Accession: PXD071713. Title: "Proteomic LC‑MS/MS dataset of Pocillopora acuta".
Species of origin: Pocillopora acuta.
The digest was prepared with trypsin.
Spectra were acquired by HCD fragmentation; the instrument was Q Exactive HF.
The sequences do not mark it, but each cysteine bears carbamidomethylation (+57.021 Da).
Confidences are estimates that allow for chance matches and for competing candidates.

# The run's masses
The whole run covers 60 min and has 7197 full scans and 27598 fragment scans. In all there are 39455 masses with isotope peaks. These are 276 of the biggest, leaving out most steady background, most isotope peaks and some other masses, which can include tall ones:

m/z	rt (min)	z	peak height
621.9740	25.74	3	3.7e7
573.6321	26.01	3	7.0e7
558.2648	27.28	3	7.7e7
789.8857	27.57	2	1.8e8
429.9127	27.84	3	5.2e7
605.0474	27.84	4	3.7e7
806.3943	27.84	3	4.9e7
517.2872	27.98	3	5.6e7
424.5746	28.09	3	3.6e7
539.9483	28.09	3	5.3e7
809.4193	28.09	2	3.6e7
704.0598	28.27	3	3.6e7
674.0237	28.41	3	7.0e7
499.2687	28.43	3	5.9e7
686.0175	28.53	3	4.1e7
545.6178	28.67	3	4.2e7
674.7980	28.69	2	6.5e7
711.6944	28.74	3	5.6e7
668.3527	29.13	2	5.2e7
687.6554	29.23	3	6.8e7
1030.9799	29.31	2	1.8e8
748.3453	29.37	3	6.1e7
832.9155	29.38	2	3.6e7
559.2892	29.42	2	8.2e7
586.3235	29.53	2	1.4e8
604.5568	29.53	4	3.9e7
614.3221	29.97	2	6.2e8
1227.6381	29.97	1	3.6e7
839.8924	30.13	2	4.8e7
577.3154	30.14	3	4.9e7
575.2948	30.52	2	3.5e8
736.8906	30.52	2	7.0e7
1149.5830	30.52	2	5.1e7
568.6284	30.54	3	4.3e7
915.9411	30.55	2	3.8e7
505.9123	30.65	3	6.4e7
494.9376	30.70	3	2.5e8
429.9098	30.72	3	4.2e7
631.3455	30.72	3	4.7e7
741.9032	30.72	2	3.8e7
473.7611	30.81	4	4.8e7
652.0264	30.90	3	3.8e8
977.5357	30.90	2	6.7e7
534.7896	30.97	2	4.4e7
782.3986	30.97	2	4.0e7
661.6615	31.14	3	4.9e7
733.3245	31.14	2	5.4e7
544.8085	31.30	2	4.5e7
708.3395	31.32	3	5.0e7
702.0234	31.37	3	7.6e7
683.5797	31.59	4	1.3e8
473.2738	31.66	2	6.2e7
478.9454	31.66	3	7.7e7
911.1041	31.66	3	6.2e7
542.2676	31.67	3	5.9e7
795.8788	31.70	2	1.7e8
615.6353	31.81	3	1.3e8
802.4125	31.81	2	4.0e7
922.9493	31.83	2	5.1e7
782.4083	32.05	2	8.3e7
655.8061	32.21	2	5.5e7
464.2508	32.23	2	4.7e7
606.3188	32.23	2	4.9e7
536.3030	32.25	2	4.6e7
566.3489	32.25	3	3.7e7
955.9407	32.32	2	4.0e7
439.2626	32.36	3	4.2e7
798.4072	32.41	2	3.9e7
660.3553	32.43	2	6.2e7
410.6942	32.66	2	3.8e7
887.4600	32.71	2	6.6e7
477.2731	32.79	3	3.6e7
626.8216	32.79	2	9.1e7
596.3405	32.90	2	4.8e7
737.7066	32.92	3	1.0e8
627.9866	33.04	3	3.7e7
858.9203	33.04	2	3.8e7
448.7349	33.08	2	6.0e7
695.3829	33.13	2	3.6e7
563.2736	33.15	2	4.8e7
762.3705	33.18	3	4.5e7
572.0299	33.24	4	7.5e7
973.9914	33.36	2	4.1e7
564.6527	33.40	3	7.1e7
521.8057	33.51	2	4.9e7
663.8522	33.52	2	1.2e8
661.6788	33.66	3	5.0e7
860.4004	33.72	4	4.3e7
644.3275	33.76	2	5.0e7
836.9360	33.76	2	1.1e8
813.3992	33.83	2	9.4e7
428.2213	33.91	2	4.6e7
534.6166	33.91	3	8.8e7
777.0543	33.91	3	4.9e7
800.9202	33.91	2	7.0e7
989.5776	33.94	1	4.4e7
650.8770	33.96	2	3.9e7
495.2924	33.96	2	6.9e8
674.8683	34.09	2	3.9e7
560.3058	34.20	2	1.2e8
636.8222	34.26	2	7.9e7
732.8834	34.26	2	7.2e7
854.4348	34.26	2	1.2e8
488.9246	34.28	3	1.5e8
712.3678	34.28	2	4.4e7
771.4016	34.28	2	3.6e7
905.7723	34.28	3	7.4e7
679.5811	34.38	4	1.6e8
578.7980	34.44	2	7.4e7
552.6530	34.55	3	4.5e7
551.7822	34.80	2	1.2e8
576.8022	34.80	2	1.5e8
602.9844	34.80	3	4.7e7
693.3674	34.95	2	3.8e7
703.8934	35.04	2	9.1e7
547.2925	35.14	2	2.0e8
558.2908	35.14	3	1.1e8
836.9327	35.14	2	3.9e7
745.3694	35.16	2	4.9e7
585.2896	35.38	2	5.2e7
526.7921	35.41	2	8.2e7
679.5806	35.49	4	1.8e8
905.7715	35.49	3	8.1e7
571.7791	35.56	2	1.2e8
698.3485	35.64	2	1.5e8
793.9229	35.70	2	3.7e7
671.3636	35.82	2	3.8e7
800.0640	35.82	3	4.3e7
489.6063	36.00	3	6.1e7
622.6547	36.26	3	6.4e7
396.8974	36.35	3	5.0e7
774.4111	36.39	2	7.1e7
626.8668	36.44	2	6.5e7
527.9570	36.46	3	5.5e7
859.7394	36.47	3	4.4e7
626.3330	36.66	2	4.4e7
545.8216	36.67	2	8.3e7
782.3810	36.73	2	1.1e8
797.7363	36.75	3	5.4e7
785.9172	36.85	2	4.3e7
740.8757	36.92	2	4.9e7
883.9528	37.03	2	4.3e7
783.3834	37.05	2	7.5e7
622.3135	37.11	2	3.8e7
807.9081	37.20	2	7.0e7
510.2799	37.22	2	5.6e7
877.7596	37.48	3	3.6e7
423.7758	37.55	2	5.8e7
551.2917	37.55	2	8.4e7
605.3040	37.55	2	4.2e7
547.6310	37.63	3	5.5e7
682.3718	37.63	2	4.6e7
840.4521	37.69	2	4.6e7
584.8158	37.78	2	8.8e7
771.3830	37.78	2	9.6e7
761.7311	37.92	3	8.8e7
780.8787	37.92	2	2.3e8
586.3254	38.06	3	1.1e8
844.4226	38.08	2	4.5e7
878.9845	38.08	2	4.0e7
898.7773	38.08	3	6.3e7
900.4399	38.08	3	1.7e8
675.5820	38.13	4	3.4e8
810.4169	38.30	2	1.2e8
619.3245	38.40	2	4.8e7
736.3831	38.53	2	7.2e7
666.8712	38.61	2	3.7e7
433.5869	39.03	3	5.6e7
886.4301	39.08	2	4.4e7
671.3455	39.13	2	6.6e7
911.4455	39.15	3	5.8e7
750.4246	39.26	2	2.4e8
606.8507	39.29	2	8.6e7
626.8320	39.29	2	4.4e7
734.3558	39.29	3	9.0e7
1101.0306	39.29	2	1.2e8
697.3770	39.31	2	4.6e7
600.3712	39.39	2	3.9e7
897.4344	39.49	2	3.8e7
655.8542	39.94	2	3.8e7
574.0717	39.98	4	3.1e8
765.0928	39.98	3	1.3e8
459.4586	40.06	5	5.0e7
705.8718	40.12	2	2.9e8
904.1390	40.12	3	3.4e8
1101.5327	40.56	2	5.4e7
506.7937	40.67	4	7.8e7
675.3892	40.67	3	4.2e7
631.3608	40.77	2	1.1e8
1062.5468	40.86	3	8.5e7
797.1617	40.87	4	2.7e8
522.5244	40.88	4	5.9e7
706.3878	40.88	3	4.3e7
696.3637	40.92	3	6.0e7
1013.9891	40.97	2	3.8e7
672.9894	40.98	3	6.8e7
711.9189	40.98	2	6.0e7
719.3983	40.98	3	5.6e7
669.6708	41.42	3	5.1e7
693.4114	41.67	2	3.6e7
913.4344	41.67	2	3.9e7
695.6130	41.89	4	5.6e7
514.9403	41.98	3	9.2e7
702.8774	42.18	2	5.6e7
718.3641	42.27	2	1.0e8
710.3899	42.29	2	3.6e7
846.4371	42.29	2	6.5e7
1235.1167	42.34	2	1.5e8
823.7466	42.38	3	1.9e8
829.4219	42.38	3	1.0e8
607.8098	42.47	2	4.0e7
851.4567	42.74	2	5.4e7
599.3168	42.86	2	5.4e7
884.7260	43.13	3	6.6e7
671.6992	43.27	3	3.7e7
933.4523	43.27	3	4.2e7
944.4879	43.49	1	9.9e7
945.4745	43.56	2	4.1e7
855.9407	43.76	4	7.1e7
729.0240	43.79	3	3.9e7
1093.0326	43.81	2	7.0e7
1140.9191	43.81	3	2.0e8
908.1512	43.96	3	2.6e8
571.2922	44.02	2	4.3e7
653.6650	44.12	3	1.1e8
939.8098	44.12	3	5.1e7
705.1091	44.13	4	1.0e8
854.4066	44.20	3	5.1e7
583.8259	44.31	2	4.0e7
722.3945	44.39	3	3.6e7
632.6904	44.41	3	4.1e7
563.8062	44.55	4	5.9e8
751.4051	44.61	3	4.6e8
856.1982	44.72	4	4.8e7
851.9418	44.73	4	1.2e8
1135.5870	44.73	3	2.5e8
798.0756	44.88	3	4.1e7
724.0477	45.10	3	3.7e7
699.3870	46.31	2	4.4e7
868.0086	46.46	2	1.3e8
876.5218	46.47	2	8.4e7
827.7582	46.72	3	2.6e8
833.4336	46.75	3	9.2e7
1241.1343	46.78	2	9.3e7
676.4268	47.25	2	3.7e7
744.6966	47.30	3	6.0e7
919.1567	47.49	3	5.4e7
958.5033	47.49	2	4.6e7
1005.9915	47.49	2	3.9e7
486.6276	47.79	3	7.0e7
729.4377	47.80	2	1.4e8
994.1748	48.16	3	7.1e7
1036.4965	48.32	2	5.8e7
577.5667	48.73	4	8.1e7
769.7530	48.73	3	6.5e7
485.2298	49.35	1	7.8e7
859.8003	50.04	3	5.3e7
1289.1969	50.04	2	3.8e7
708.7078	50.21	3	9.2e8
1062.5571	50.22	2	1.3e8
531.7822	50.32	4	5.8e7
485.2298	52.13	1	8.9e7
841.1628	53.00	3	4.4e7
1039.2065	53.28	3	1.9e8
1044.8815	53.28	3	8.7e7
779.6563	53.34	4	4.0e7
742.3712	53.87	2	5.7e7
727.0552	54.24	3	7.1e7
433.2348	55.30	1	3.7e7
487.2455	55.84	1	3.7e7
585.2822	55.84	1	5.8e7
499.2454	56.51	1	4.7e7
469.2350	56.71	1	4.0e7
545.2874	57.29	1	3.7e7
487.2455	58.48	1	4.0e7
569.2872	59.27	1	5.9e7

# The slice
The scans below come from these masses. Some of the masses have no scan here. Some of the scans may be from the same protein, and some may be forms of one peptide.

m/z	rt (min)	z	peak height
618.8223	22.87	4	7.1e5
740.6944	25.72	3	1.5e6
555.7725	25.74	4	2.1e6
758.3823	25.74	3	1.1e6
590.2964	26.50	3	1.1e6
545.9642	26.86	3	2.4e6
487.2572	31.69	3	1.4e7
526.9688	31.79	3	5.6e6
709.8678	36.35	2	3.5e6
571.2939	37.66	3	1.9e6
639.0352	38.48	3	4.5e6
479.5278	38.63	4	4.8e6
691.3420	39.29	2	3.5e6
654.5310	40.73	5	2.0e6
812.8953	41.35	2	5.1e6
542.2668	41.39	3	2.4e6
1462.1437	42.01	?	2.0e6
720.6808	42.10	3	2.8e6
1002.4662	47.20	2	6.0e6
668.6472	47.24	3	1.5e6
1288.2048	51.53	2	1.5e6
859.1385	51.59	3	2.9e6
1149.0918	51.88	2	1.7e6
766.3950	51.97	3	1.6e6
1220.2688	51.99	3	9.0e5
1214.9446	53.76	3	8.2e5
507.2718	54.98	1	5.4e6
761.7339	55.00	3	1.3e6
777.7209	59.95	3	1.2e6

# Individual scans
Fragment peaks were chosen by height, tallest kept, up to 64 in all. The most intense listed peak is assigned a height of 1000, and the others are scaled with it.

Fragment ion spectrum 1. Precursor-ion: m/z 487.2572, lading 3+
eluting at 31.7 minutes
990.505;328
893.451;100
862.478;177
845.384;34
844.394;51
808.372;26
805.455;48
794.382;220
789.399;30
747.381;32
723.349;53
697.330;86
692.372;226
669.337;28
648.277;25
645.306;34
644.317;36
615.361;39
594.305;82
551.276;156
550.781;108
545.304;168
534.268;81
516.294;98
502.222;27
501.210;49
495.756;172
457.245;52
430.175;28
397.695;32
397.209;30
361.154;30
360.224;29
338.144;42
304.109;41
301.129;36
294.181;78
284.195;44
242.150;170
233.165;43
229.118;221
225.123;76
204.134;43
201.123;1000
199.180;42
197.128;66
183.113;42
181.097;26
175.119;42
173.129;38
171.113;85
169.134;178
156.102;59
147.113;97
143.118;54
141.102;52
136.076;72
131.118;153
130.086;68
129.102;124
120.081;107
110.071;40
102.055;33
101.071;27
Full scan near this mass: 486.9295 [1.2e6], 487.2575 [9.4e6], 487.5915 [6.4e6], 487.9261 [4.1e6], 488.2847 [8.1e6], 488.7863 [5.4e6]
Shortlist:
- DIIQPVAEHYFK, very high
Identified fragments: Imm-Q = 101.07 | Imm-E = 102.06 | Imm-H = 110.07 | Imm-F = 120.08 | y1-H2O = 129.10 | y1-NH3 = 130.09 | Imm-Y = 136.08 | int. VA-CO = 143.12 | y1 = 147.11 | int. PV-CO = 169.13 | int. VA = 171.11 | int. PV = 197.13 | a2 = 201.12 | b2 = 229.12 | int. IQ = 242.15 | y2 = 294.18 | int. HY = 301.13 | int. AEH = 338.14 | int. PVAE = 397.21 | y6^2 = 397.70 | int. EHY = 430.18 | y3 = 457.25 | y8^2 = 495.76 | int. AEHY = 501.21 | int. PVAEH = 534.27 | y9-H2O^2 = 550.78 | y9-NH3^2 = 551.28 | y4 = 594.31 | int. PVAEHY = 697.33 | y5 = 723.35 | y6 = 794.38 | y7 = 893.45 | y8 = 990.51

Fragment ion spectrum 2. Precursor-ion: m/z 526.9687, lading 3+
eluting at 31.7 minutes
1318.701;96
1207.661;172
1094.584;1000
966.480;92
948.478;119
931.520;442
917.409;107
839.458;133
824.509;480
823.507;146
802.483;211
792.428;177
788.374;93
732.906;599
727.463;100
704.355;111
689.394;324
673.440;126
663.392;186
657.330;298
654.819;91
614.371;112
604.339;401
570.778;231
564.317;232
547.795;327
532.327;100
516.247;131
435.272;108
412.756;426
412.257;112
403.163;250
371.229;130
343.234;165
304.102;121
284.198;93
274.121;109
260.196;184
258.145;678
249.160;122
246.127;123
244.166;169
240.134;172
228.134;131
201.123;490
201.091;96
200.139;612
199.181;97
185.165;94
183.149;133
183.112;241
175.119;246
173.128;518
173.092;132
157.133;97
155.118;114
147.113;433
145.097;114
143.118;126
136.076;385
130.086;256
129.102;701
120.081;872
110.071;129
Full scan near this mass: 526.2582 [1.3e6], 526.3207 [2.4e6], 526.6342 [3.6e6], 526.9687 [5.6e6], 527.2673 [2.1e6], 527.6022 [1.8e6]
Shortlist:
- ISGLIYEETRGVLK with an M+1 precursor, high
Identified fragments: y1-H2O = 129.10 | y1-NH3 = 130.09 | Imm-Y = 136.08 | y1 = 147.11 | a2 = 173.13 | b2-H2O = 183.11 | b2 = 201.12 | b3-H2O = 240.13 | b3 = 258.15 | y2 = 260.20 | int. GLI = 284.20 | a4 = 343.23 | b4 = 371.23 | y9^2 = 547.80 | y10^2 = 604.34 | y6 = 673.44 | y12^2 = 689.39 | y13^2 = 732.91 | y7 = 802.48 | y8 = 931.52 | y9 = 1094.58 | y10 = 1207.66 | b12 = 1318.70

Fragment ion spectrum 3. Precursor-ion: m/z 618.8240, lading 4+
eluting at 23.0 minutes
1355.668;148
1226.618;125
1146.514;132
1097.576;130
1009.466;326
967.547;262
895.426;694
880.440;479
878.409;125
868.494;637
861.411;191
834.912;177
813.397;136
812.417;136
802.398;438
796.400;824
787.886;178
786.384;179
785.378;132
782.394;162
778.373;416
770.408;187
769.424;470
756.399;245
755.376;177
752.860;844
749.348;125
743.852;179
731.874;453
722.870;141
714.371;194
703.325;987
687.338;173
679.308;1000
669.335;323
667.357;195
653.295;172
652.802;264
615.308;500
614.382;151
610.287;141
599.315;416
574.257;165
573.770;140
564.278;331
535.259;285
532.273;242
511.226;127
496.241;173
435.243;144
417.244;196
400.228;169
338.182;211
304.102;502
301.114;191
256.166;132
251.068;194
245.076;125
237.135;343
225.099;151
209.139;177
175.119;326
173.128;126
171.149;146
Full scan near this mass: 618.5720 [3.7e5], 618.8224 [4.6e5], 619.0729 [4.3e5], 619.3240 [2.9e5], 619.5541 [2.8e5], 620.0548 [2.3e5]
Shortlist:
- AKN[+0.9840]GQVIGVVVTASHNPEHDNGVK with an M+1 precursor, high
- AKNGQ[+0.9840]VIGVVVTASHNPEHDNGVK with an M+1 precursor, very low
Identified fragments under the best match: int. SH = 225.10 | int. GVV = 256.17 | int. N[+0.9840]GQ = 301.11 | y4 = 417.24 | y9-H2O^2 = 496.24 | y5 = 532.27 | y15^3 = 535.26 | y10^2 = 573.77 | b6 = 599.32 | y12^2 = 652.80 | y6 = 669.34 | y13^2 = 703.33 | y14-H2O^2 = 743.85 | y14^2 = 752.86 | b8 = 769.42 | y15^2 = 802.40 | b9 = 868.49 | y8-NH3 = 878.41 | y17^2 = 880.44 | y8 = 895.43 | b10 = 967.55 | y9 = 1009.47 | y10 = 1146.51

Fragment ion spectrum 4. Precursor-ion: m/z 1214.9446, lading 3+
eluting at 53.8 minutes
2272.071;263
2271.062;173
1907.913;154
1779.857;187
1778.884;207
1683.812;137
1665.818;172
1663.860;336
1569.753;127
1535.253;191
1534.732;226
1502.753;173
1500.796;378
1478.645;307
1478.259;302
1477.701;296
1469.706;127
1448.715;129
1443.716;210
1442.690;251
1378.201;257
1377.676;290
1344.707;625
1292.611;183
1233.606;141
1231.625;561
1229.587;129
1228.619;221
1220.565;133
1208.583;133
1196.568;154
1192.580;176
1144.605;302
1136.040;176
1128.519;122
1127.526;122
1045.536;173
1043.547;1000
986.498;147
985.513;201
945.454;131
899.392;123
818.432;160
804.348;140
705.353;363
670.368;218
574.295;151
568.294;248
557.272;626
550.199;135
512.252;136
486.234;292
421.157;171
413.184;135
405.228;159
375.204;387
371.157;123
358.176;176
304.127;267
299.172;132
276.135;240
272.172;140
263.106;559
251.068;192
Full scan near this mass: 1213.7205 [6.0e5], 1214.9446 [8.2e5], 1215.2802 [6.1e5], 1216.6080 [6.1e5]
Shortlist:
- QFVQALAEGIEALGGSYQDYGVLSTPQLHYMVR with an M+2 precursor, very high
Identified fragments: b2 = 276.14 | int. VQA = 299.17 | b3-NH3 = 358.18 | b3 = 375.20 | y3 = 405.23 | b4-NH3 = 486.23 | b5-NH3 = 557.27 | y4 = 568.29 | b5 = 574.30 | b6-NH3 = 670.37 | y5 = 705.35 | y6 = 818.43 | y16-NH3^2 = 945.45 | y8 = 1043.55 | y20-NH3^2 = 1127.53 | y20^2 = 1136.04 | y9 = 1144.61 | y21^2 = 1192.58 | precursor-NH3^3 = 1208.58 | y10 = 1231.63 | y23^2 = 1292.61 | y11 = 1344.71 | y25^2 = 1377.68 | y27^2 = 1477.70 | y13 = 1500.80 | y29^2 = 1569.75 | y14 = 1663.86 | y15 = 1778.88 | y20 = 2271.06 | y20 M+1 = 2272.07

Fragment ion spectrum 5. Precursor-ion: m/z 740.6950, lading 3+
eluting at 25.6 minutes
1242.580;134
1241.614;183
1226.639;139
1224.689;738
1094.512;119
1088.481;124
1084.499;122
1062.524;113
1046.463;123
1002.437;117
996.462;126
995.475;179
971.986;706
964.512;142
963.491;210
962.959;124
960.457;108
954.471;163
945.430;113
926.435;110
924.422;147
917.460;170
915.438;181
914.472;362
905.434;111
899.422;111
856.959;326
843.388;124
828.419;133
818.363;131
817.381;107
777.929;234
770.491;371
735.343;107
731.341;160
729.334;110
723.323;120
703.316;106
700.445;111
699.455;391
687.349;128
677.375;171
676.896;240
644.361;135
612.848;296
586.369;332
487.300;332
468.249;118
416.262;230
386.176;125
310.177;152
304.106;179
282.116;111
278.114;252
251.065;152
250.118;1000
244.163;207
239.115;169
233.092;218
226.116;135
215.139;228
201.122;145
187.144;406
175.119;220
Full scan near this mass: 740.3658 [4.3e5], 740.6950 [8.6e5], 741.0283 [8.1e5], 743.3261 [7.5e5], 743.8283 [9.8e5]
Shortlist:
- NYDDGTSDKPYGHALVAGIAR, very high
Identified fragments: y1 = 175.12 | a2 = 250.12 | b2 = 278.11 | y4 = 416.26 | y5 = 487.30 | y6 = 586.37 | y12^2 = 612.85 | y13^2 = 676.90 | y7 = 699.46 | y8 = 770.49 | y15^2 = 777.93 | y17^2 = 856.96 | y18^2 = 914.47 | y19^2 = 971.99 | y12 = 1224.69

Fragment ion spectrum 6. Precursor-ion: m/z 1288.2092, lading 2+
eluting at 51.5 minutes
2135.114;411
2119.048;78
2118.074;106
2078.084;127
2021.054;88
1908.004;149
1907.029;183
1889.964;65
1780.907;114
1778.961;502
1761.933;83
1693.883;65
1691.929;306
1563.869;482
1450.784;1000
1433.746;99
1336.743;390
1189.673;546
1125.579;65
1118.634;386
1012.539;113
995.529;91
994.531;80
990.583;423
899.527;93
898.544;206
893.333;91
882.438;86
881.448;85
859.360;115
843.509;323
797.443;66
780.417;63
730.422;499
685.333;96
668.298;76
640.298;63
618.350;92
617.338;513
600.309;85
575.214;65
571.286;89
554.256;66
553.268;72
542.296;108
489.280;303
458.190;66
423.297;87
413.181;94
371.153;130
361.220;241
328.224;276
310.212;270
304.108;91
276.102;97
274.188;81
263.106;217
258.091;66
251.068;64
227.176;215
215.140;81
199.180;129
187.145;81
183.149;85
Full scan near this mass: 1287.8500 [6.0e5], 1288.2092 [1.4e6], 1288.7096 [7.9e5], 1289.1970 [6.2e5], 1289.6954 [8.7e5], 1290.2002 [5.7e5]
Shortlist:
- IITIGGNQSQINFAQFLLQQSVR, very high
Identified fragments: int. IT-CO = 187.15 | a2 = 199.18 | int. IT = 215.14 | b2 = 227.18 | y2 = 274.19 | b3-H2O = 310.21 | b3 = 328.22 | y3 = 361.22 | b4-H2O = 423.30 | y4 = 489.28 | y5-NH3 = 600.31 | y5 = 617.34 | y6 = 730.42 | y7 = 843.51 | y8 = 990.58 | b10-H2O = 994.53 | b10-H2O M+1 = 995.53 | b10 = 1012.54 | y9 = 1118.63 | y10 = 1189.67 | y11 = 1336.74 | y12-NH3 = 1433.75 | y12 = 1450.78 | y13 = 1563.87 | y14 = 1691.93 | y15-NH3 = 1761.93 | y15 = 1778.96 | y16 = 1907.03 | y17 = 2021.05 | y18 = 2078.08 | y19-NH3 = 2118.07 | y19 = 2135.11

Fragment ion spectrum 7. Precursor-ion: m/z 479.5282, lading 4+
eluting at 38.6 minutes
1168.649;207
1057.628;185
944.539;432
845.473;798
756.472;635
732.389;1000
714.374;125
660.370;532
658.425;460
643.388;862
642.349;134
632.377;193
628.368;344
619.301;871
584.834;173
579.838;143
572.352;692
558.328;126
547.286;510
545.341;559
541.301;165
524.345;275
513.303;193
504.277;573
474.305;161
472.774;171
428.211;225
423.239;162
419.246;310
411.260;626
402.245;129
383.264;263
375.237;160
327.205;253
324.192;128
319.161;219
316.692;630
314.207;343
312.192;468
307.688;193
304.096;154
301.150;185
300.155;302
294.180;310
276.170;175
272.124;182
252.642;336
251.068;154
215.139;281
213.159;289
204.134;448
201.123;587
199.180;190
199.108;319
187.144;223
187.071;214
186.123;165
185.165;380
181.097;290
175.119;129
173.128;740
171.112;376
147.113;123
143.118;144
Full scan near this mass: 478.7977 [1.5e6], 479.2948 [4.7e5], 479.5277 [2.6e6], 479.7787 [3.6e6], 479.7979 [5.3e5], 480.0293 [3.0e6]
Shortlist:
- FKVDGIPTLVILDGKDGK, very high
Identified fragments: y1 = 147.11 | y2-H2O = 186.12 | y2 = 204.13 | y5^2 = 252.64 | int. VDG = 272.12 | b2 = 276.17 | int. IPT-H2O = 294.18 | y3-H2O = 301.15 | int. IPT = 312.19 | int. TLV = 314.21 | y3 = 319.16 | b3 = 375.24 | int. PTLV = 411.26 | y12^3 = 419.25 | y8^2 = 423.24 | y9^2 = 472.77 | y5 = 504.28 | int. PTLVI = 524.35 | b5 = 547.29 | y11^2 = 579.84 | y6 = 619.30 | y12^2 = 628.37 | a6 = 632.38 | b6 = 660.37 | y7-H2O = 714.37 | y7 = 732.39 | y8 = 845.47 | y9 = 944.54 | y10 = 1057.63

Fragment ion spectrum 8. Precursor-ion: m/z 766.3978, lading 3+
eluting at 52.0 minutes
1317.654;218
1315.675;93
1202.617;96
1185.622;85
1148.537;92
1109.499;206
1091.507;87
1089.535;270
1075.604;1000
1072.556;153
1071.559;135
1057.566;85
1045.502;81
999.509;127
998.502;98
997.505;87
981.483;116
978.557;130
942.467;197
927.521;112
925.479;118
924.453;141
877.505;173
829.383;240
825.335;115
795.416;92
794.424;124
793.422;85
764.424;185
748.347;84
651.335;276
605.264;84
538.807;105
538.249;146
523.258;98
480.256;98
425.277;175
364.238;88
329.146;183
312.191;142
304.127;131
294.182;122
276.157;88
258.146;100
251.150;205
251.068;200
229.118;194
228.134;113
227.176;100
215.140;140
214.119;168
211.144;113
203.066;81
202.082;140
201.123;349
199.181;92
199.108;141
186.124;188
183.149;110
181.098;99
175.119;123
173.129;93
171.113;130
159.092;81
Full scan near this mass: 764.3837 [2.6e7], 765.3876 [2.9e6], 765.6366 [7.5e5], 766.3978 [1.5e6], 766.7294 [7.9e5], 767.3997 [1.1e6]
Shortlist:
- DLTQM[+15.9949]YGVQGIPTLILFDEK, very high
Identified fragments: a2 = 201.12 | b2 = 229.12 | y2-H2O = 258.15 | y2 = 276.16 | int. IPT-H2O = 294.18 | int. IPT = 312.19 | int. IPTL = 425.28 | y4 = 538.25 | b5 = 605.26 | y5 = 651.34 | y6 = 764.42 | b7 = 825.34 | y7 = 877.51 | y8 = 978.56 | b10-CH4SO = 1045.50 | y9 = 1075.60 | b10 = 1109.50

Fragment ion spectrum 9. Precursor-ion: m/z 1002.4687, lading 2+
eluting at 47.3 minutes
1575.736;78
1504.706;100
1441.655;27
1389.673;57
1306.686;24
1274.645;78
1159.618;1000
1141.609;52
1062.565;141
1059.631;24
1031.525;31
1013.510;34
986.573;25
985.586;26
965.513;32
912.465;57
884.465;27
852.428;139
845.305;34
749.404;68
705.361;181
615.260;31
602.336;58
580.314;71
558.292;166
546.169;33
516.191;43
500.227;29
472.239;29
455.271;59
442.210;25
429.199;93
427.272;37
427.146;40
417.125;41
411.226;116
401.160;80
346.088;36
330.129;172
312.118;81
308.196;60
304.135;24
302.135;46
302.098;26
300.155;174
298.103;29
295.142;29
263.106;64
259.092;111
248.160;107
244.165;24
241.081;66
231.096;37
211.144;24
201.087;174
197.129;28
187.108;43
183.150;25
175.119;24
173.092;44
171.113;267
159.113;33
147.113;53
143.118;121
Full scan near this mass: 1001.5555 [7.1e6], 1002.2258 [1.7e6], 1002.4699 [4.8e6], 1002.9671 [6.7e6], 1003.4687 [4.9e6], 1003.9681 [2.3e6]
Shortlist:
- VAEEADDDPPLFFFYTK, very high
Identified fragments: a2 = 143.12 | y1 = 147.11 | b2 = 171.11 | int. AE-CO = 173.09 | int. PL-CO = 183.15 | int. AE = 201.09 | int. PL = 211.14 | int. EE-CO = 231.10 | int. EE-H2O = 241.08 | y2 = 248.16 | int. EE = 259.09 | int. FF = 295.14 | b3 = 300.16 | int. ADD = 302.10 | int. PPL = 308.20 | int. AEE-H2O = 312.12 | int. AEE = 330.13 | int. DDD = 346.09 | y3 = 411.23 | int. ADDD = 417.13 | b4 = 429.20 | int. FFF = 442.21 | y4 = 558.29 | y9^2 = 580.31 | int. PPLFF = 602.34 | b6 = 615.26 | y5 = 705.36 | int. PPLFFF = 749.40 | y6 = 852.43 | y7 = 965.51 | y8 = 1062.57 | y9-H2O = 1141.61 | y9 = 1159.62 | y10 = 1274.65 | y11 = 1389.67 | y12 = 1504.71 | y13 = 1575.74

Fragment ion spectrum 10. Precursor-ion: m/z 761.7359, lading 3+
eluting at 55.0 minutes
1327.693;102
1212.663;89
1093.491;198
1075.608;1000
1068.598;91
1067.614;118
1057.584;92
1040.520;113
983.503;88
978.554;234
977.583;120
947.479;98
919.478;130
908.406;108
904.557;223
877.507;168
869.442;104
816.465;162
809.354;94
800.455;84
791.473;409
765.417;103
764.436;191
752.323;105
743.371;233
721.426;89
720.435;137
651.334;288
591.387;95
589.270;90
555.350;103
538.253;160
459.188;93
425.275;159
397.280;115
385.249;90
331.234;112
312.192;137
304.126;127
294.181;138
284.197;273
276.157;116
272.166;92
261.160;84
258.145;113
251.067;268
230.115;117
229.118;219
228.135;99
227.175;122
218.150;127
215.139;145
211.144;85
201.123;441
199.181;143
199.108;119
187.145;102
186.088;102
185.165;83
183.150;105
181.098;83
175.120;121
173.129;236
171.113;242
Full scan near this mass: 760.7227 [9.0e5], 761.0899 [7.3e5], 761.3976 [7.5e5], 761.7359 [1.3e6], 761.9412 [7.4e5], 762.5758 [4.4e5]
Shortlist:
- DLTQMYGVQGIPTLILFDEK with an M+2 precursor, very high
Identified fragments: a2 = 201.12 | b2 = 229.12 | y2-H2O = 258.15 | y2 = 276.16 | int. IPT-H2O = 294.18 | int. IPT = 312.19 | int. IPTL = 425.28 | y4 = 538.25 | b5 = 589.27 | y5 = 651.33 | b6 = 752.32 | y14^2 = 765.42 | b7 = 809.35 | y7 = 877.51 | b8 = 908.41 | y8 = 978.55 | y9-H2O = 1057.58 | y9 = 1075.61 | b10 = 1093.49

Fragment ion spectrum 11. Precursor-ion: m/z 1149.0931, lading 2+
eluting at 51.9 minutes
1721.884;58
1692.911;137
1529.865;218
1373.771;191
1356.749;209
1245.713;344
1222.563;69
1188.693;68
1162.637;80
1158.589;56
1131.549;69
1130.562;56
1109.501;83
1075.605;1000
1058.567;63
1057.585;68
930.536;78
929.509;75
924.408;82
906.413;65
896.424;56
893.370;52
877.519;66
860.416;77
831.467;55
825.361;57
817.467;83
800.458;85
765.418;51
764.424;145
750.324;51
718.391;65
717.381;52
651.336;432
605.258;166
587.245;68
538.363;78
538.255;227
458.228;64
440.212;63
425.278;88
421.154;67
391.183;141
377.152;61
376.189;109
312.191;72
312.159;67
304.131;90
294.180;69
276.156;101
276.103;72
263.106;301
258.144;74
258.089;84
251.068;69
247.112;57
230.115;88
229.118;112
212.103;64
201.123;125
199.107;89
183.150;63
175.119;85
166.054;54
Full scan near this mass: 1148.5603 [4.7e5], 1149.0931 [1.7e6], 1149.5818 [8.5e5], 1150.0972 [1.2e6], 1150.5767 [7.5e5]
The same neutral mass as scan 8, at another charge and at about the same time. Shared peaks include scan 8's b5, b10, y2, y4, y5, y6, y7 and y9.
Shortlist:
- DLTQM[+15.9949]YGVQGIPTLILFDEK, very high
Identified fragments: int. PT = 199.11 | a2 = 201.12 | int. TQ-H2O = 212.10 | b2 = 229.12 | int. TQ = 230.12 | y2-H2O = 258.14 | int. QM[+15.9949] = 276.10 | y2 = 276.16 | int. IPT-H2O = 294.18 | b3-H2O = 312.16 | int. IPT = 312.19 | int. LFD = 376.19 | int. TQM[+15.9949] = 377.15 | y3 = 391.18 | int. IPTL = 425.28 | b4-H2O = 440.21 | b4 = 458.23 | y4 = 538.26 | int. PTLIL = 538.36 | b5-H2O = 587.25 | b5 = 605.26 | y5 = 651.34 | b6-H2O = 750.32 | y6 = 764.42 | y14^2 = 765.42 | b7 = 825.36 | b8-CH4SO = 860.42 | y7 = 877.52 | a8 = 896.42 | b8-H2O = 906.41 | b8 = 924.41 | y9-H2O = 1057.59 | y9-NH3 = 1058.57 | y9 = 1075.61 | b10 = 1109.50 | b11-CH4SO = 1158.59 | y10 = 1188.69 | b11 = 1222.56 | y11 = 1245.71 | y12-NH3 = 1356.75 | y12 = 1373.77 | y14 = 1529.87 | y15 = 1692.91

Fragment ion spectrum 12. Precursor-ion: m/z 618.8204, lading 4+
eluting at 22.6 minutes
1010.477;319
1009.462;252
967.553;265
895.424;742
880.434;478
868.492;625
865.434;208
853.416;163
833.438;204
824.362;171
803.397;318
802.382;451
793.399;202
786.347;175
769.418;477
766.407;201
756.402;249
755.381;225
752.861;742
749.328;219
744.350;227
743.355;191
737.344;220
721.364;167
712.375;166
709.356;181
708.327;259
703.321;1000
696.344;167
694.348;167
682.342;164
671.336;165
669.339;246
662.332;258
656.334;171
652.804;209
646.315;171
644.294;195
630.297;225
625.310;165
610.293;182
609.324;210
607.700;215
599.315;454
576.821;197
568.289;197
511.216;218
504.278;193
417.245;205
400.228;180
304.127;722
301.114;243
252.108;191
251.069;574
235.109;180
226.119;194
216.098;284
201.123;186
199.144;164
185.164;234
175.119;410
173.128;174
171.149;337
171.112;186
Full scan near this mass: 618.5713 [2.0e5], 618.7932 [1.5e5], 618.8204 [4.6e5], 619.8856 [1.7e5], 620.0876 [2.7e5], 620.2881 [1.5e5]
Shortlist:
- AKN[+0.9840]GQVIGVVVTASHNPEHDNGVK with an M+1 precursor, high
- AKNGQ[+0.9840]VIGVVVTASHNPEHDNGVK with an M+1 precursor, very low
Identified fragments under the best match: int. N[+0.9840]GQ = 301.11 | y4 = 417.25 | y16^3 = 568.29 | b6 = 599.32 | y12-NH3^2 = 644.29 | y12^2 = 652.80 | y6 = 669.34 | y13^2 = 703.32 | y14-NH3^2 = 744.35 | y14^2 = 752.86 | b8 = 769.42 | y15-H2O^2 = 793.40 | y15^2 = 802.38 | b9 = 868.49 | y17^2 = 880.43 | y8 = 895.42 | b10 = 967.55 | y9 = 1009.46

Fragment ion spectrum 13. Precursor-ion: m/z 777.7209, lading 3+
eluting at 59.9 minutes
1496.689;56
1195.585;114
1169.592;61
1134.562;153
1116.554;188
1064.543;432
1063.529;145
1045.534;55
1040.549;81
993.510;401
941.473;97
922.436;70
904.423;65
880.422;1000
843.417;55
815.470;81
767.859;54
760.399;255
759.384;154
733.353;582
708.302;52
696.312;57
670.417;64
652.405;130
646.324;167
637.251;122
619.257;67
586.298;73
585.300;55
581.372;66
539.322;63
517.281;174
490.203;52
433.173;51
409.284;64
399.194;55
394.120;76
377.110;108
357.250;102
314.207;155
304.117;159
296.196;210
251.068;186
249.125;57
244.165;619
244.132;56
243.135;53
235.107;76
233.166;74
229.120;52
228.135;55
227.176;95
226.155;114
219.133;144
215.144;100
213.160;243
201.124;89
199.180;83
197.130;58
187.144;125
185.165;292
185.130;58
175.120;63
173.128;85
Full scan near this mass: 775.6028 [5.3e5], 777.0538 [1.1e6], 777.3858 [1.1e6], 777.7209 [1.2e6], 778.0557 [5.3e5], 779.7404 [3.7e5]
Shortlist:
- VLTITAAYDDAMAIFSECLPK with an M+2 precursor, very high
Identified fragments: int. AI = 185.13 | a2 = 185.17 | b2 = 213.16 | y2-H2O = 226.16 | int. AY = 235.11 | y2 = 244.17 | b3-H2O = 296.20 | b3 = 314.21 | y3 = 357.25 | int. SEC = 377.11 | b4-H2O = 409.28 | y4 = 517.28 | b6-H2O = 581.37 | y5 = 646.32 | b7-H2O = 652.41 | b7 = 670.42 | y6 = 733.35 | b8-H2O = 815.47 | y7 = 880.42 | y8 = 993.51 | b10 = 1063.53 | y9 = 1064.54 | b11-H2O = 1116.55 | b11 = 1134.56 | y10 = 1195.59 | y13 = 1496.69

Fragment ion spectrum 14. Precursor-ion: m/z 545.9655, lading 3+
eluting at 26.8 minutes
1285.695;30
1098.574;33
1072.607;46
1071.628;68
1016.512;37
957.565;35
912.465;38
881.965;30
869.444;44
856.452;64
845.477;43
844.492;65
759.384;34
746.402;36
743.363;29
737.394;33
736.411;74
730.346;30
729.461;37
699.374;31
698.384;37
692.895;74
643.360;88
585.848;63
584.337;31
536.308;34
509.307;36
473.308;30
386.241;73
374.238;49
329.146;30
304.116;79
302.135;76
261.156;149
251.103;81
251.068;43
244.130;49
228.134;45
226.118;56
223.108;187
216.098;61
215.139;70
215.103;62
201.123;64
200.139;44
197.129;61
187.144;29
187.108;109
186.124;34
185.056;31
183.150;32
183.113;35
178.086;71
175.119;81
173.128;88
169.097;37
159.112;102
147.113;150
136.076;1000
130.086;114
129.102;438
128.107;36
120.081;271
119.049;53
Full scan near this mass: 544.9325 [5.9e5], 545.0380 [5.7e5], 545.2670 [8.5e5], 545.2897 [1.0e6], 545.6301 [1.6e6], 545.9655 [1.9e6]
Shortlist:
- YSVDVNLDKQVINK with an M+1 precursor, very high
Identified fragments: y1-H2O = 129.10 | y1-NH3 = 130.09 | Imm-Y = 136.08 | y1 = 147.11 | int. SV-CO = 159.11 | int. SV-H2O = 169.10 | int. SV = 187.11 | int. NL-CO = 200.14 | int. VD = 215.10 | a2 = 223.11 | int. NL = 228.13 | y2-NH3 = 244.13 | b2 = 251.10 | y2 = 261.16 | int. SVD = 302.14 | int. DVN = 329.15 | y3 = 374.24 | y4 = 473.31 | y9^2 = 536.31 | y5-NH3 = 584.34 | y10^2 = 585.85 | y11^2 = 643.36 | y12^2 = 692.90 | y6 = 729.46 | y13^2 = 736.41 | y7 = 844.49 | y8 = 957.57 | b9-H2O = 1016.51 | y9 = 1071.63 | y11 = 1285.70

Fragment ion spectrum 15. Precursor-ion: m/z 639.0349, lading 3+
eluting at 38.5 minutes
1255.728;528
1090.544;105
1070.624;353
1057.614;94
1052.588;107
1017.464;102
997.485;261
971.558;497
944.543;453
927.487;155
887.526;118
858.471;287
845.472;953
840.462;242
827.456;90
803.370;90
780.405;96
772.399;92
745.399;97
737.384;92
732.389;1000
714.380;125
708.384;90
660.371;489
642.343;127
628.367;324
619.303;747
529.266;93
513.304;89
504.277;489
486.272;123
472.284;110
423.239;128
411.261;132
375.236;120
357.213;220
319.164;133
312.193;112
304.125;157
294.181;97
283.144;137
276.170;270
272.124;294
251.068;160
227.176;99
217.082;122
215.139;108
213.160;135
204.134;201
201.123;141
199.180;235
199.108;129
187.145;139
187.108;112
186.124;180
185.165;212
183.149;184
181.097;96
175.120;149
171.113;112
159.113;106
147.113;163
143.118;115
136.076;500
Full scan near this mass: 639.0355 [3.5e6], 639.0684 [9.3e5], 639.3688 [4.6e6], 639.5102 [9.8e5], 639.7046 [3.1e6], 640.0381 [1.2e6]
The same neutral mass as scan 7, at another charge and at about the same time. Shared peaks include scan 7's y5, y6, y7, y8, y8^2, y9, y10 and y12^2.
Shortlist:
- FKVDGIPTLVILDGKDGK, very high
Identified fragments: int. GI-CO = 143.12 | y1 = 147.11 | int. GI = 171.11 | int. PT-H2O = 181.10 | int. LV-CO = 185.17 | y2-H2O = 186.12 | y2-NH3 = 187.11 | int. TL-CO = 187.15 | int. PT = 199.11 | int. IL-CO = 199.18 | y2 = 204.13 | int. LV = 213.16 | int. TL = 215.14 | int. IL = 227.18 | int. VDG = 272.12 | b2 = 276.17 | int. IPT-H2O = 294.18 | int. IPT = 312.19 | y3 = 319.16 | b3 = 375.24 | int. PTLV = 411.26 | y8^2 = 423.24 | y5-H2O = 486.27 | y5 = 504.28 | y6 = 619.30 | y12^2 = 628.37 | b6 = 660.37 | y7-H2O = 714.38 | y7 = 732.39 | y8-H2O = 827.46 | b8-H2O = 840.46 | y8 = 845.47 | b8 = 858.47 | y9 = 944.54 | b9 = 971.56 | y10 = 1057.61 | b10 = 1070.62 | y12 = 1255.73

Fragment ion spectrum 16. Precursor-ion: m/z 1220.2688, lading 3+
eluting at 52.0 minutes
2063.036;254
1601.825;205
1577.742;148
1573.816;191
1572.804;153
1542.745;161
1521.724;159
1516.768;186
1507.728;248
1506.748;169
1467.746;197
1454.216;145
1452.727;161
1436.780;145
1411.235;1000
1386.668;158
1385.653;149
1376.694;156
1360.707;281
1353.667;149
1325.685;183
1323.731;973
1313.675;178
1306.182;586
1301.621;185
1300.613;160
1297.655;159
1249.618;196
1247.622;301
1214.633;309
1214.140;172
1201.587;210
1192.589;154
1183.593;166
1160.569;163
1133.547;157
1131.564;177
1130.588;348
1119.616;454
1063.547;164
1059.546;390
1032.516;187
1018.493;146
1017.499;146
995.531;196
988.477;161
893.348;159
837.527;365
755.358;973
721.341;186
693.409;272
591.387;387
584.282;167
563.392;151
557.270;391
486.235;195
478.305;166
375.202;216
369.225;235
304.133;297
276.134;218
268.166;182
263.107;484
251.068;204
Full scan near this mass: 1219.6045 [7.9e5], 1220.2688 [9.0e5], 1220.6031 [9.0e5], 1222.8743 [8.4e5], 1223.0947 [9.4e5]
Shortlist:
- QFVQALAEGIEALGGSYQDYGVLSTPQLHYM[+15.9949]VR with an M+2 precursor, low
- QFVQ[+0.9840]ALAEGIEALGGSYQDYGVLSTPQLHYM[+15.9949]VR with an M+1 precursor, very low
- QFVQALAEGIEALGGSYQ[+0.9840]DYGVLSTPQLHYM[+15.9949]VR with an M+1 precursor, very low
The extra dalton could be deamidation or an isotope peak.
Identified fragments under the best match: b2 = 276.13 | b3 = 375.20 | b4-NH3 = 486.24 | b5-NH3 = 557.27 | y4 = 584.28 | y5 = 721.34 | y8-CH4SO = 995.53 | y8 = 1059.55 | y9 = 1160.57 | y10 = 1247.62 | y23^2 = 1300.61 | y25-CH4SO^2 = 1353.67 | y11 = 1360.71 | y25-H2O^2 = 1376.69 | y25^2 = 1385.65 | b15-NH3 = 1467.75 | y13 = 1516.77 | y29^2 = 1577.74

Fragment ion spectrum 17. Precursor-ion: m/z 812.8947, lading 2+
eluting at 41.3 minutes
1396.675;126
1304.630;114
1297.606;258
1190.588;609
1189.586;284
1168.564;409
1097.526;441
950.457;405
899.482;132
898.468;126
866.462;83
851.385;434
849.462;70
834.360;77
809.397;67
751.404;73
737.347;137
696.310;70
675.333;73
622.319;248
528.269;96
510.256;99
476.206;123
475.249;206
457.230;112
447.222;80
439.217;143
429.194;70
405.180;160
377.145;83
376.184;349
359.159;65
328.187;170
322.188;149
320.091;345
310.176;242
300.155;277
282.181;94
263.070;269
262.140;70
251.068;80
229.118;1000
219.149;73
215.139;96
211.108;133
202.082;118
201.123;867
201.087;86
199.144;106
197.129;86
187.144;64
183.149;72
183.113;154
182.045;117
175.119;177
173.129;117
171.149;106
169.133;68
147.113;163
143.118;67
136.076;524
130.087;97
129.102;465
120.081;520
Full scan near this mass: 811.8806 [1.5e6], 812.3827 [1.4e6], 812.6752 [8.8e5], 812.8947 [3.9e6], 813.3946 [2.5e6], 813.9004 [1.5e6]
Shortlist:
- EVVEAFVNDFVNDK, very high
Identified fragments: Imm-F = 120.08 | y1-H2O = 129.10 | y1-NH3 = 130.09 | y1 = 147.11 | int. VV-CO = 171.15 | int. VV = 199.14 | int. EA = 201.09 | a2 = 201.12 | b2-H2O = 211.11 | b2 = 229.12 | y2 = 262.14 | int. VEA = 300.16 | b3-H2O = 310.18 | b3 = 328.19 | y3-NH3 = 359.16 | y3 = 376.18 | int. NDF = 377.15 | b4-H2O = 439.22 | int. VEAF = 447.22 | b4 = 457.23 | y4 = 475.25 | b5-H2O = 510.26 | b5 = 528.27 | y5 = 622.32 | b6 = 675.33 | y6 = 737.35 | y7-NH3 = 834.36 | y7 = 851.39 | y8 = 950.46 | y9 = 1097.53 | y10 = 1168.56 | y11 = 1297.61 | y12 = 1396.68

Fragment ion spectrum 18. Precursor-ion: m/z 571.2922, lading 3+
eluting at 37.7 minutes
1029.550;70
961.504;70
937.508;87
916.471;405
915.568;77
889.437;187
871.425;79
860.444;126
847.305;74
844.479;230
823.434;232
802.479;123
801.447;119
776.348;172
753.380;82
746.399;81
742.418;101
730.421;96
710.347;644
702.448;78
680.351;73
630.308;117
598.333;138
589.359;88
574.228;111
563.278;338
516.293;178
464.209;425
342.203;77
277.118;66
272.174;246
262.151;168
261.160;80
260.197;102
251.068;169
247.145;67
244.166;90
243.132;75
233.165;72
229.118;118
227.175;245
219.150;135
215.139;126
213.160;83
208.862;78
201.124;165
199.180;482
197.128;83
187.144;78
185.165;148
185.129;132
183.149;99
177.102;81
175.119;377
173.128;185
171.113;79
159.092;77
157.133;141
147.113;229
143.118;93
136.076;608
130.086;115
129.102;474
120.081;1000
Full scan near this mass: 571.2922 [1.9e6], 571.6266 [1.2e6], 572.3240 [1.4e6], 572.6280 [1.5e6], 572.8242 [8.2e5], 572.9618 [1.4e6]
Shortlist:
- EKGNAFEIIFVSSDR, high
Identified fragments: Imm-F = 120.08 | y1 = 175.12 | y4 = 464.21 | y5 = 563.28 | y6 = 710.35 | y7 = 823.43 | b8-H2O = 871.43 | b8 = 889.44

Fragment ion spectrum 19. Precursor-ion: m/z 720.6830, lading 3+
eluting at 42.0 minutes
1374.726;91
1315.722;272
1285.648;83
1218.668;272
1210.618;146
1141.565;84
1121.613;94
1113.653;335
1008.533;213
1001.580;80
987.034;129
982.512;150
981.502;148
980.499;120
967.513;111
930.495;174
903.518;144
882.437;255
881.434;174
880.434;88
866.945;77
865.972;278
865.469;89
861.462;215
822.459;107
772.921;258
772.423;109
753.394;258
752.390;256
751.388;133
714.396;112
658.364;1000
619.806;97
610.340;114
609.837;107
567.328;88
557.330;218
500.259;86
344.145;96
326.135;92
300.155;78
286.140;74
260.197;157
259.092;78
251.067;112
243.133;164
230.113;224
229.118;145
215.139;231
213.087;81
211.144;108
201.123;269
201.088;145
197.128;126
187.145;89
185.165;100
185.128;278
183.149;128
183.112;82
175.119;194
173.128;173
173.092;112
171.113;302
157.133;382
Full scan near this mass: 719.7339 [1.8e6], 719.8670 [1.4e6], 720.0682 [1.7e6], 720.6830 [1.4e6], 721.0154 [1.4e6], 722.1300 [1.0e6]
Against scan 9, this peptide measures about 156.10 Da heavier. The peaks in common include scan 9's b2 and b3. Shifted by that mass: scan 9's y3 to 567.33 (y4 here), y4 to 714.40 (y5 here), y5 to 861.46 (y6 here), y6 to 1008.53 (y7 here), y7 to 1121.61 (y8 here).
Shortlist:
- VAEEADDDPPLFFFYTKR, very high
Identified fragments: b2 = 171.11 | y1 = 175.12 | b3 = 300.16 | y4 = 567.33 | y9^2 = 609.84 | y9^2 M+1 = 610.34 | y10^2 = 658.36 | y5 = 714.40 | y6 = 861.46 | y7 = 1008.53 | y8 = 1121.61 | y9 = 1218.67 | y10 = 1315.72

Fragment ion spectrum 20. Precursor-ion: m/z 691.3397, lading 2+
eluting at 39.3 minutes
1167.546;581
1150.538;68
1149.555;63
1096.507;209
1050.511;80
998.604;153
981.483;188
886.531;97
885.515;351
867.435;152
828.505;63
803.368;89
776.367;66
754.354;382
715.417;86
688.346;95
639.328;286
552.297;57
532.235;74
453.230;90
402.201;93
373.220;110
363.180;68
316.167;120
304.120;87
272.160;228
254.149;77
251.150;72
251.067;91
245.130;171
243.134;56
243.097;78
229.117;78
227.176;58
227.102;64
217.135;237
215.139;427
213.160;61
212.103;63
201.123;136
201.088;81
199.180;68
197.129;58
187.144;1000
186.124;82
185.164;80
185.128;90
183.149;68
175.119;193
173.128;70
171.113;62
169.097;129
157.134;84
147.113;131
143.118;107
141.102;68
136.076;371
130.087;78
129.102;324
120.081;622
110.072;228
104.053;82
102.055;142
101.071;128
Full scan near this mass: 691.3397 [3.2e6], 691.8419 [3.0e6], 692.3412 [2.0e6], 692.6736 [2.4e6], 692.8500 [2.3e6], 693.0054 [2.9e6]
Shortlist:
- TLADNLDSVMFR, very high
Identified fragments: Imm-M = 104.05 | Imm-F = 120.08 | int. LA-CO = 157.13 | y1 = 175.12 | int. LA = 185.13 | a2 = 187.14 | b2-H2O = 197.13 | int. LD-CO = 201.12 | b2 = 215.14 | int. LD = 229.12 | y3 = 453.23 | y4 = 552.30 | y5 = 639.33 | y6 = 754.35 | y7 = 867.44 | y8 = 981.48 | y9 = 1096.51 | y10 = 1167.55

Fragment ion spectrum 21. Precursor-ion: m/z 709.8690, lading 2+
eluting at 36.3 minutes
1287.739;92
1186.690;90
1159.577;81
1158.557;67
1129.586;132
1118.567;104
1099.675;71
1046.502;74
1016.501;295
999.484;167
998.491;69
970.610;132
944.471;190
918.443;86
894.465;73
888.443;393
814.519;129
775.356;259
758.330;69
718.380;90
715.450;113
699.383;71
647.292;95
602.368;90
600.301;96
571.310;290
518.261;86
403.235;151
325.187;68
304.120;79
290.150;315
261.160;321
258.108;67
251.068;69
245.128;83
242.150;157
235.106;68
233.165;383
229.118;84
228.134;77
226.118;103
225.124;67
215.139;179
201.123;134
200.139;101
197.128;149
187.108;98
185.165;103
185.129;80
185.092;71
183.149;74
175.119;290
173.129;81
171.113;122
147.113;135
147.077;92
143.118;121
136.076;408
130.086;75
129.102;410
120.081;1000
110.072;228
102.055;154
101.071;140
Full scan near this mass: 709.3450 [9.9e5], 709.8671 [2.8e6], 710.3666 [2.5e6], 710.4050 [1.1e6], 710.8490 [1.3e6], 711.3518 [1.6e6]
Shortlist:
- AAFLQLQEDLDR, very high
Identified fragments: Imm-Q = 101.07 | Imm-E = 102.06 | Imm-F = 120.08 | y1 = 175.12 | b3 = 290.15 | b4 = 403.24 | y4 = 518.26 | y5 = 647.29 | y6-NH3 = 758.33 | y6 = 775.36 | y7 = 888.44 | b9-H2O = 998.49 | b9-NH3 = 999.48 | b9 = 1016.50 | b10 = 1129.59

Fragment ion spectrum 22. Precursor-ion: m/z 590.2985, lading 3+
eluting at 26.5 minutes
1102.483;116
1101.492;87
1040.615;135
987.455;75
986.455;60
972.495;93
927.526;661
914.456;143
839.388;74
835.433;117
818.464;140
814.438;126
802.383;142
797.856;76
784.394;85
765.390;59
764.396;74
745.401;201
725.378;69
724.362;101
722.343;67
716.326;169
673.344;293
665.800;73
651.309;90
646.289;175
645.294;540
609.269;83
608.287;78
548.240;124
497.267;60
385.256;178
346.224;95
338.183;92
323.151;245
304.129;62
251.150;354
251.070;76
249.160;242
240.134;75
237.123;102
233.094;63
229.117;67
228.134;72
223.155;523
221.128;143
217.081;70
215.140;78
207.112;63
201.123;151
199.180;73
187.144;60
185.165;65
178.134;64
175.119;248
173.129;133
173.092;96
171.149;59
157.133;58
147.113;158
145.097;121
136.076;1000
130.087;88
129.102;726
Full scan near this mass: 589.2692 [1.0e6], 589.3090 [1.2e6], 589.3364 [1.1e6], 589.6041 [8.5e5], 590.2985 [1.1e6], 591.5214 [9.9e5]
Shortlist:
- SGANIKIDDPLPGSNDR, high
Identified fragments: y1 = 175.12 | y6^2 = 323.15 | y5 = 548.24 | y6 = 645.29 | b9 = 914.46

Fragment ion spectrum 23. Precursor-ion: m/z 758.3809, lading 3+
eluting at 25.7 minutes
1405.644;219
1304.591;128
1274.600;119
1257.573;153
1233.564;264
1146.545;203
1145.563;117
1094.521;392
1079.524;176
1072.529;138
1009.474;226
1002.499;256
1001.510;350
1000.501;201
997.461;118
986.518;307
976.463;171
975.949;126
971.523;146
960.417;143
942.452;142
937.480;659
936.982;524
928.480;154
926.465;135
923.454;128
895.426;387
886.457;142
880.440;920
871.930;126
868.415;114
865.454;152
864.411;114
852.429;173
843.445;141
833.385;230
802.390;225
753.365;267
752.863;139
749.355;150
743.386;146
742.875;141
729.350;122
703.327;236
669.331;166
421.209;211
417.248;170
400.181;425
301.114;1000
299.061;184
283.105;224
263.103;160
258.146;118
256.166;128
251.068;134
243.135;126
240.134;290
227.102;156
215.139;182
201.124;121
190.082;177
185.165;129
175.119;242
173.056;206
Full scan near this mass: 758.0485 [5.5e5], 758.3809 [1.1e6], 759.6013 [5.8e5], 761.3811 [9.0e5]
Shortlist:
- N[+0.9840]GQVIGVVVTASHNPEHDNGVK with an M+1 precursor, high
Identified fragments: b2 = 173.06 | int. VT = 201.12 | int. PE = 227.10 | int. GVV = 256.17 | b3-H2O = 283.11 | b3 = 301.11 | b4 = 400.18 | y4 = 417.25 | y6 = 669.33 | y13^2 = 703.33 | y14^2 = 752.86 | y14^2 M+1 = 753.37 | y15^2 = 802.39 | y17-NH3^2 = 871.93 | y17^2 = 880.44 | y8 = 895.43 | y18-NH3^2 = 928.48 | y18^2 = 936.98 | y18^2 M+1 = 937.48 | b19-H2O^2 = 976.46 | y19^2 = 986.52 | y9 = 1009.47 | y10 = 1146.55 | y11 = 1233.56 | y12 = 1304.59 | y13 = 1405.64

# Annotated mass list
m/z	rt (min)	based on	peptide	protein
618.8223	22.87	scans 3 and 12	AKN[+0.9840]GQVIGVVVTASHNPEHDNGVK with an M+1 precursor	Phosphoacetylglucosamine mutase (A0AAU9VSI4)
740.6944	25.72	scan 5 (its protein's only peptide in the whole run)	NYDDGTSDKPYGHALVAGIAR	Large ribosomal subunit protein eL27 (A0A3M6TLR4) (rests on one peptide)
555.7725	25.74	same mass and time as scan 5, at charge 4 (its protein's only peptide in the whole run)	NYDDGTSDKPYGHALVAGIAR	Large ribosomal subunit protein eL27 (A0A3M6TLR4) (rests on one peptide)
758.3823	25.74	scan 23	N[+0.9840]GQVIGVVVTASHNPEHDNGVK with an M+1 precursor	Phosphoacetylglucosamine mutase (A0AAU9VSI4)
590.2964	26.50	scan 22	SGANIKIDDPLPGSNDR	K Homology domain-containing protein (A0A3M6TVQ0)
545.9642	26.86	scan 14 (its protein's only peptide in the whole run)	YSVDVNLDKQVINK with an M+1 precursor	Large ribosomal subunit protein eL27 (A0A3M6TLR4) (rests on one peptide)
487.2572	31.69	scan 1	DIIQPVAEHYFK	Nucleoredoxin (A0A3M6TIK7)
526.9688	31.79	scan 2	ISGLIYEETRGVLK with an M+1 precursor	-
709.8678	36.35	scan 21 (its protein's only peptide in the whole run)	AAFLQLQEDLDR	CCHC NOA-type domain-containing protein (A0AAU9WU05) (rests on one peptide)
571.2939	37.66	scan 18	EKGNAFEIIFVSSDR	Nucleoredoxin (A0A3M6TIK7)
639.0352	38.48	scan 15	FKVDGIPTLVILDGKDGK	Nucleoredoxin (A0A3M6TIK7)
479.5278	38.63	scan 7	FKVDGIPTLVILDGKDGK	Nucleoredoxin (A0A3M6TIK7)
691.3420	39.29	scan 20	TLADNLDSVMFR	Phosphoacetylglucosamine mutase (A0AAU9VSI4)
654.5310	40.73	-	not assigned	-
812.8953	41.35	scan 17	EVVEAFVNDFVNDK	Nucleoredoxin (A0A3M6TIK7)
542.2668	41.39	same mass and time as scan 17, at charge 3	EVVEAFVNDFVNDK	Nucleoredoxin (A0A3M6TIK7)
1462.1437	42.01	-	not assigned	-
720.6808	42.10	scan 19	VAEEADDDPPLFFFYTKR	Nucleoredoxin (A0A3M6TIK7)
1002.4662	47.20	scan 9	VAEEADDDPPLFFFYTK	Nucleoredoxin (A0A3M6TIK7)
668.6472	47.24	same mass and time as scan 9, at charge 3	VAEEADDDPPLFFFYTK	Nucleoredoxin (A0A3M6TIK7)
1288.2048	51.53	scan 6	IITIGGNQSQINFAQFLLQQSVR	K Homology domain-containing protein (A0A3M6TVQ0)
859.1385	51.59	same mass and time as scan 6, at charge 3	IITIGGNQSQINFAQFLLQQSVR	K Homology domain-containing protein (A0A3M6TVQ0)
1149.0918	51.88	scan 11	DLTQM[+15.9949]YGVQGIPTLILFDEK	Nucleoredoxin (A0A3M6TIK7)
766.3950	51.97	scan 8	DLTQM[+15.9949]YGVQGIPTLILFDEK	Nucleoredoxin (A0A3M6TIK7)
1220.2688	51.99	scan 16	QFVQALAEGIEALGGSYQDYGVLSTPQLHYM[+15.9949]VR with an M+2 precursor (uncertain)	a variant or close relative of Phosphoacetylglucosamine mutase (A0AAU9VSI4)
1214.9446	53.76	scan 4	QFVQALAEGIEALGGSYQDYGVLSTPQLHYMVR with an M+2 precursor	a variant or close relative of Phosphoacetylglucosamine mutase (A0AAU9VSI4)
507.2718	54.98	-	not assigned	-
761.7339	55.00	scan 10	DLTQMYGVQGIPTLILFDEK with an M+2 precursor	Nucleoredoxin (A0A3M6TIK7)
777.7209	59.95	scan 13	VLTITAAYDDAMAIFSECLPK with an M+2 precursor	K Homology domain-containing protein (A0A3M6TVQ0)

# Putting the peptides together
- Scans 1, 7, 8, 9, 10, 11, 15, 17, 18 and 19: 7 peptides of Nucleoredoxin (pdam_00013998, A0A3M6TIK7, Pocillopora damicornis). These scans cover residues 106-123, 204-218, 244-263, 324-353 and 399-412 of its 421 residues.
- Scans 3, 4, 12, 16, 20 and 23: 4 peptides of Phosphoacetylglucosamine mutase (PMEA_00010693, A0AAU9VSI4, Pocillopora meandrina) or of its close relatives.
- Scans 5 and 14: 2 peptides of Large ribosomal subunit protein eL27 (pdam_00009843, A0A3M6TLR4, Pocillopora damicornis). These scans cover residues 28-48 and 85-98 of its 787 residues.
- Scans 6, 13 and 22: 3 peptides of K Homology domain-containing protein (pdam_00000794, A0A3M6TVQ0, Pocillopora damicornis). These scans cover residues 85-105 and 315-354 of its 361 residues.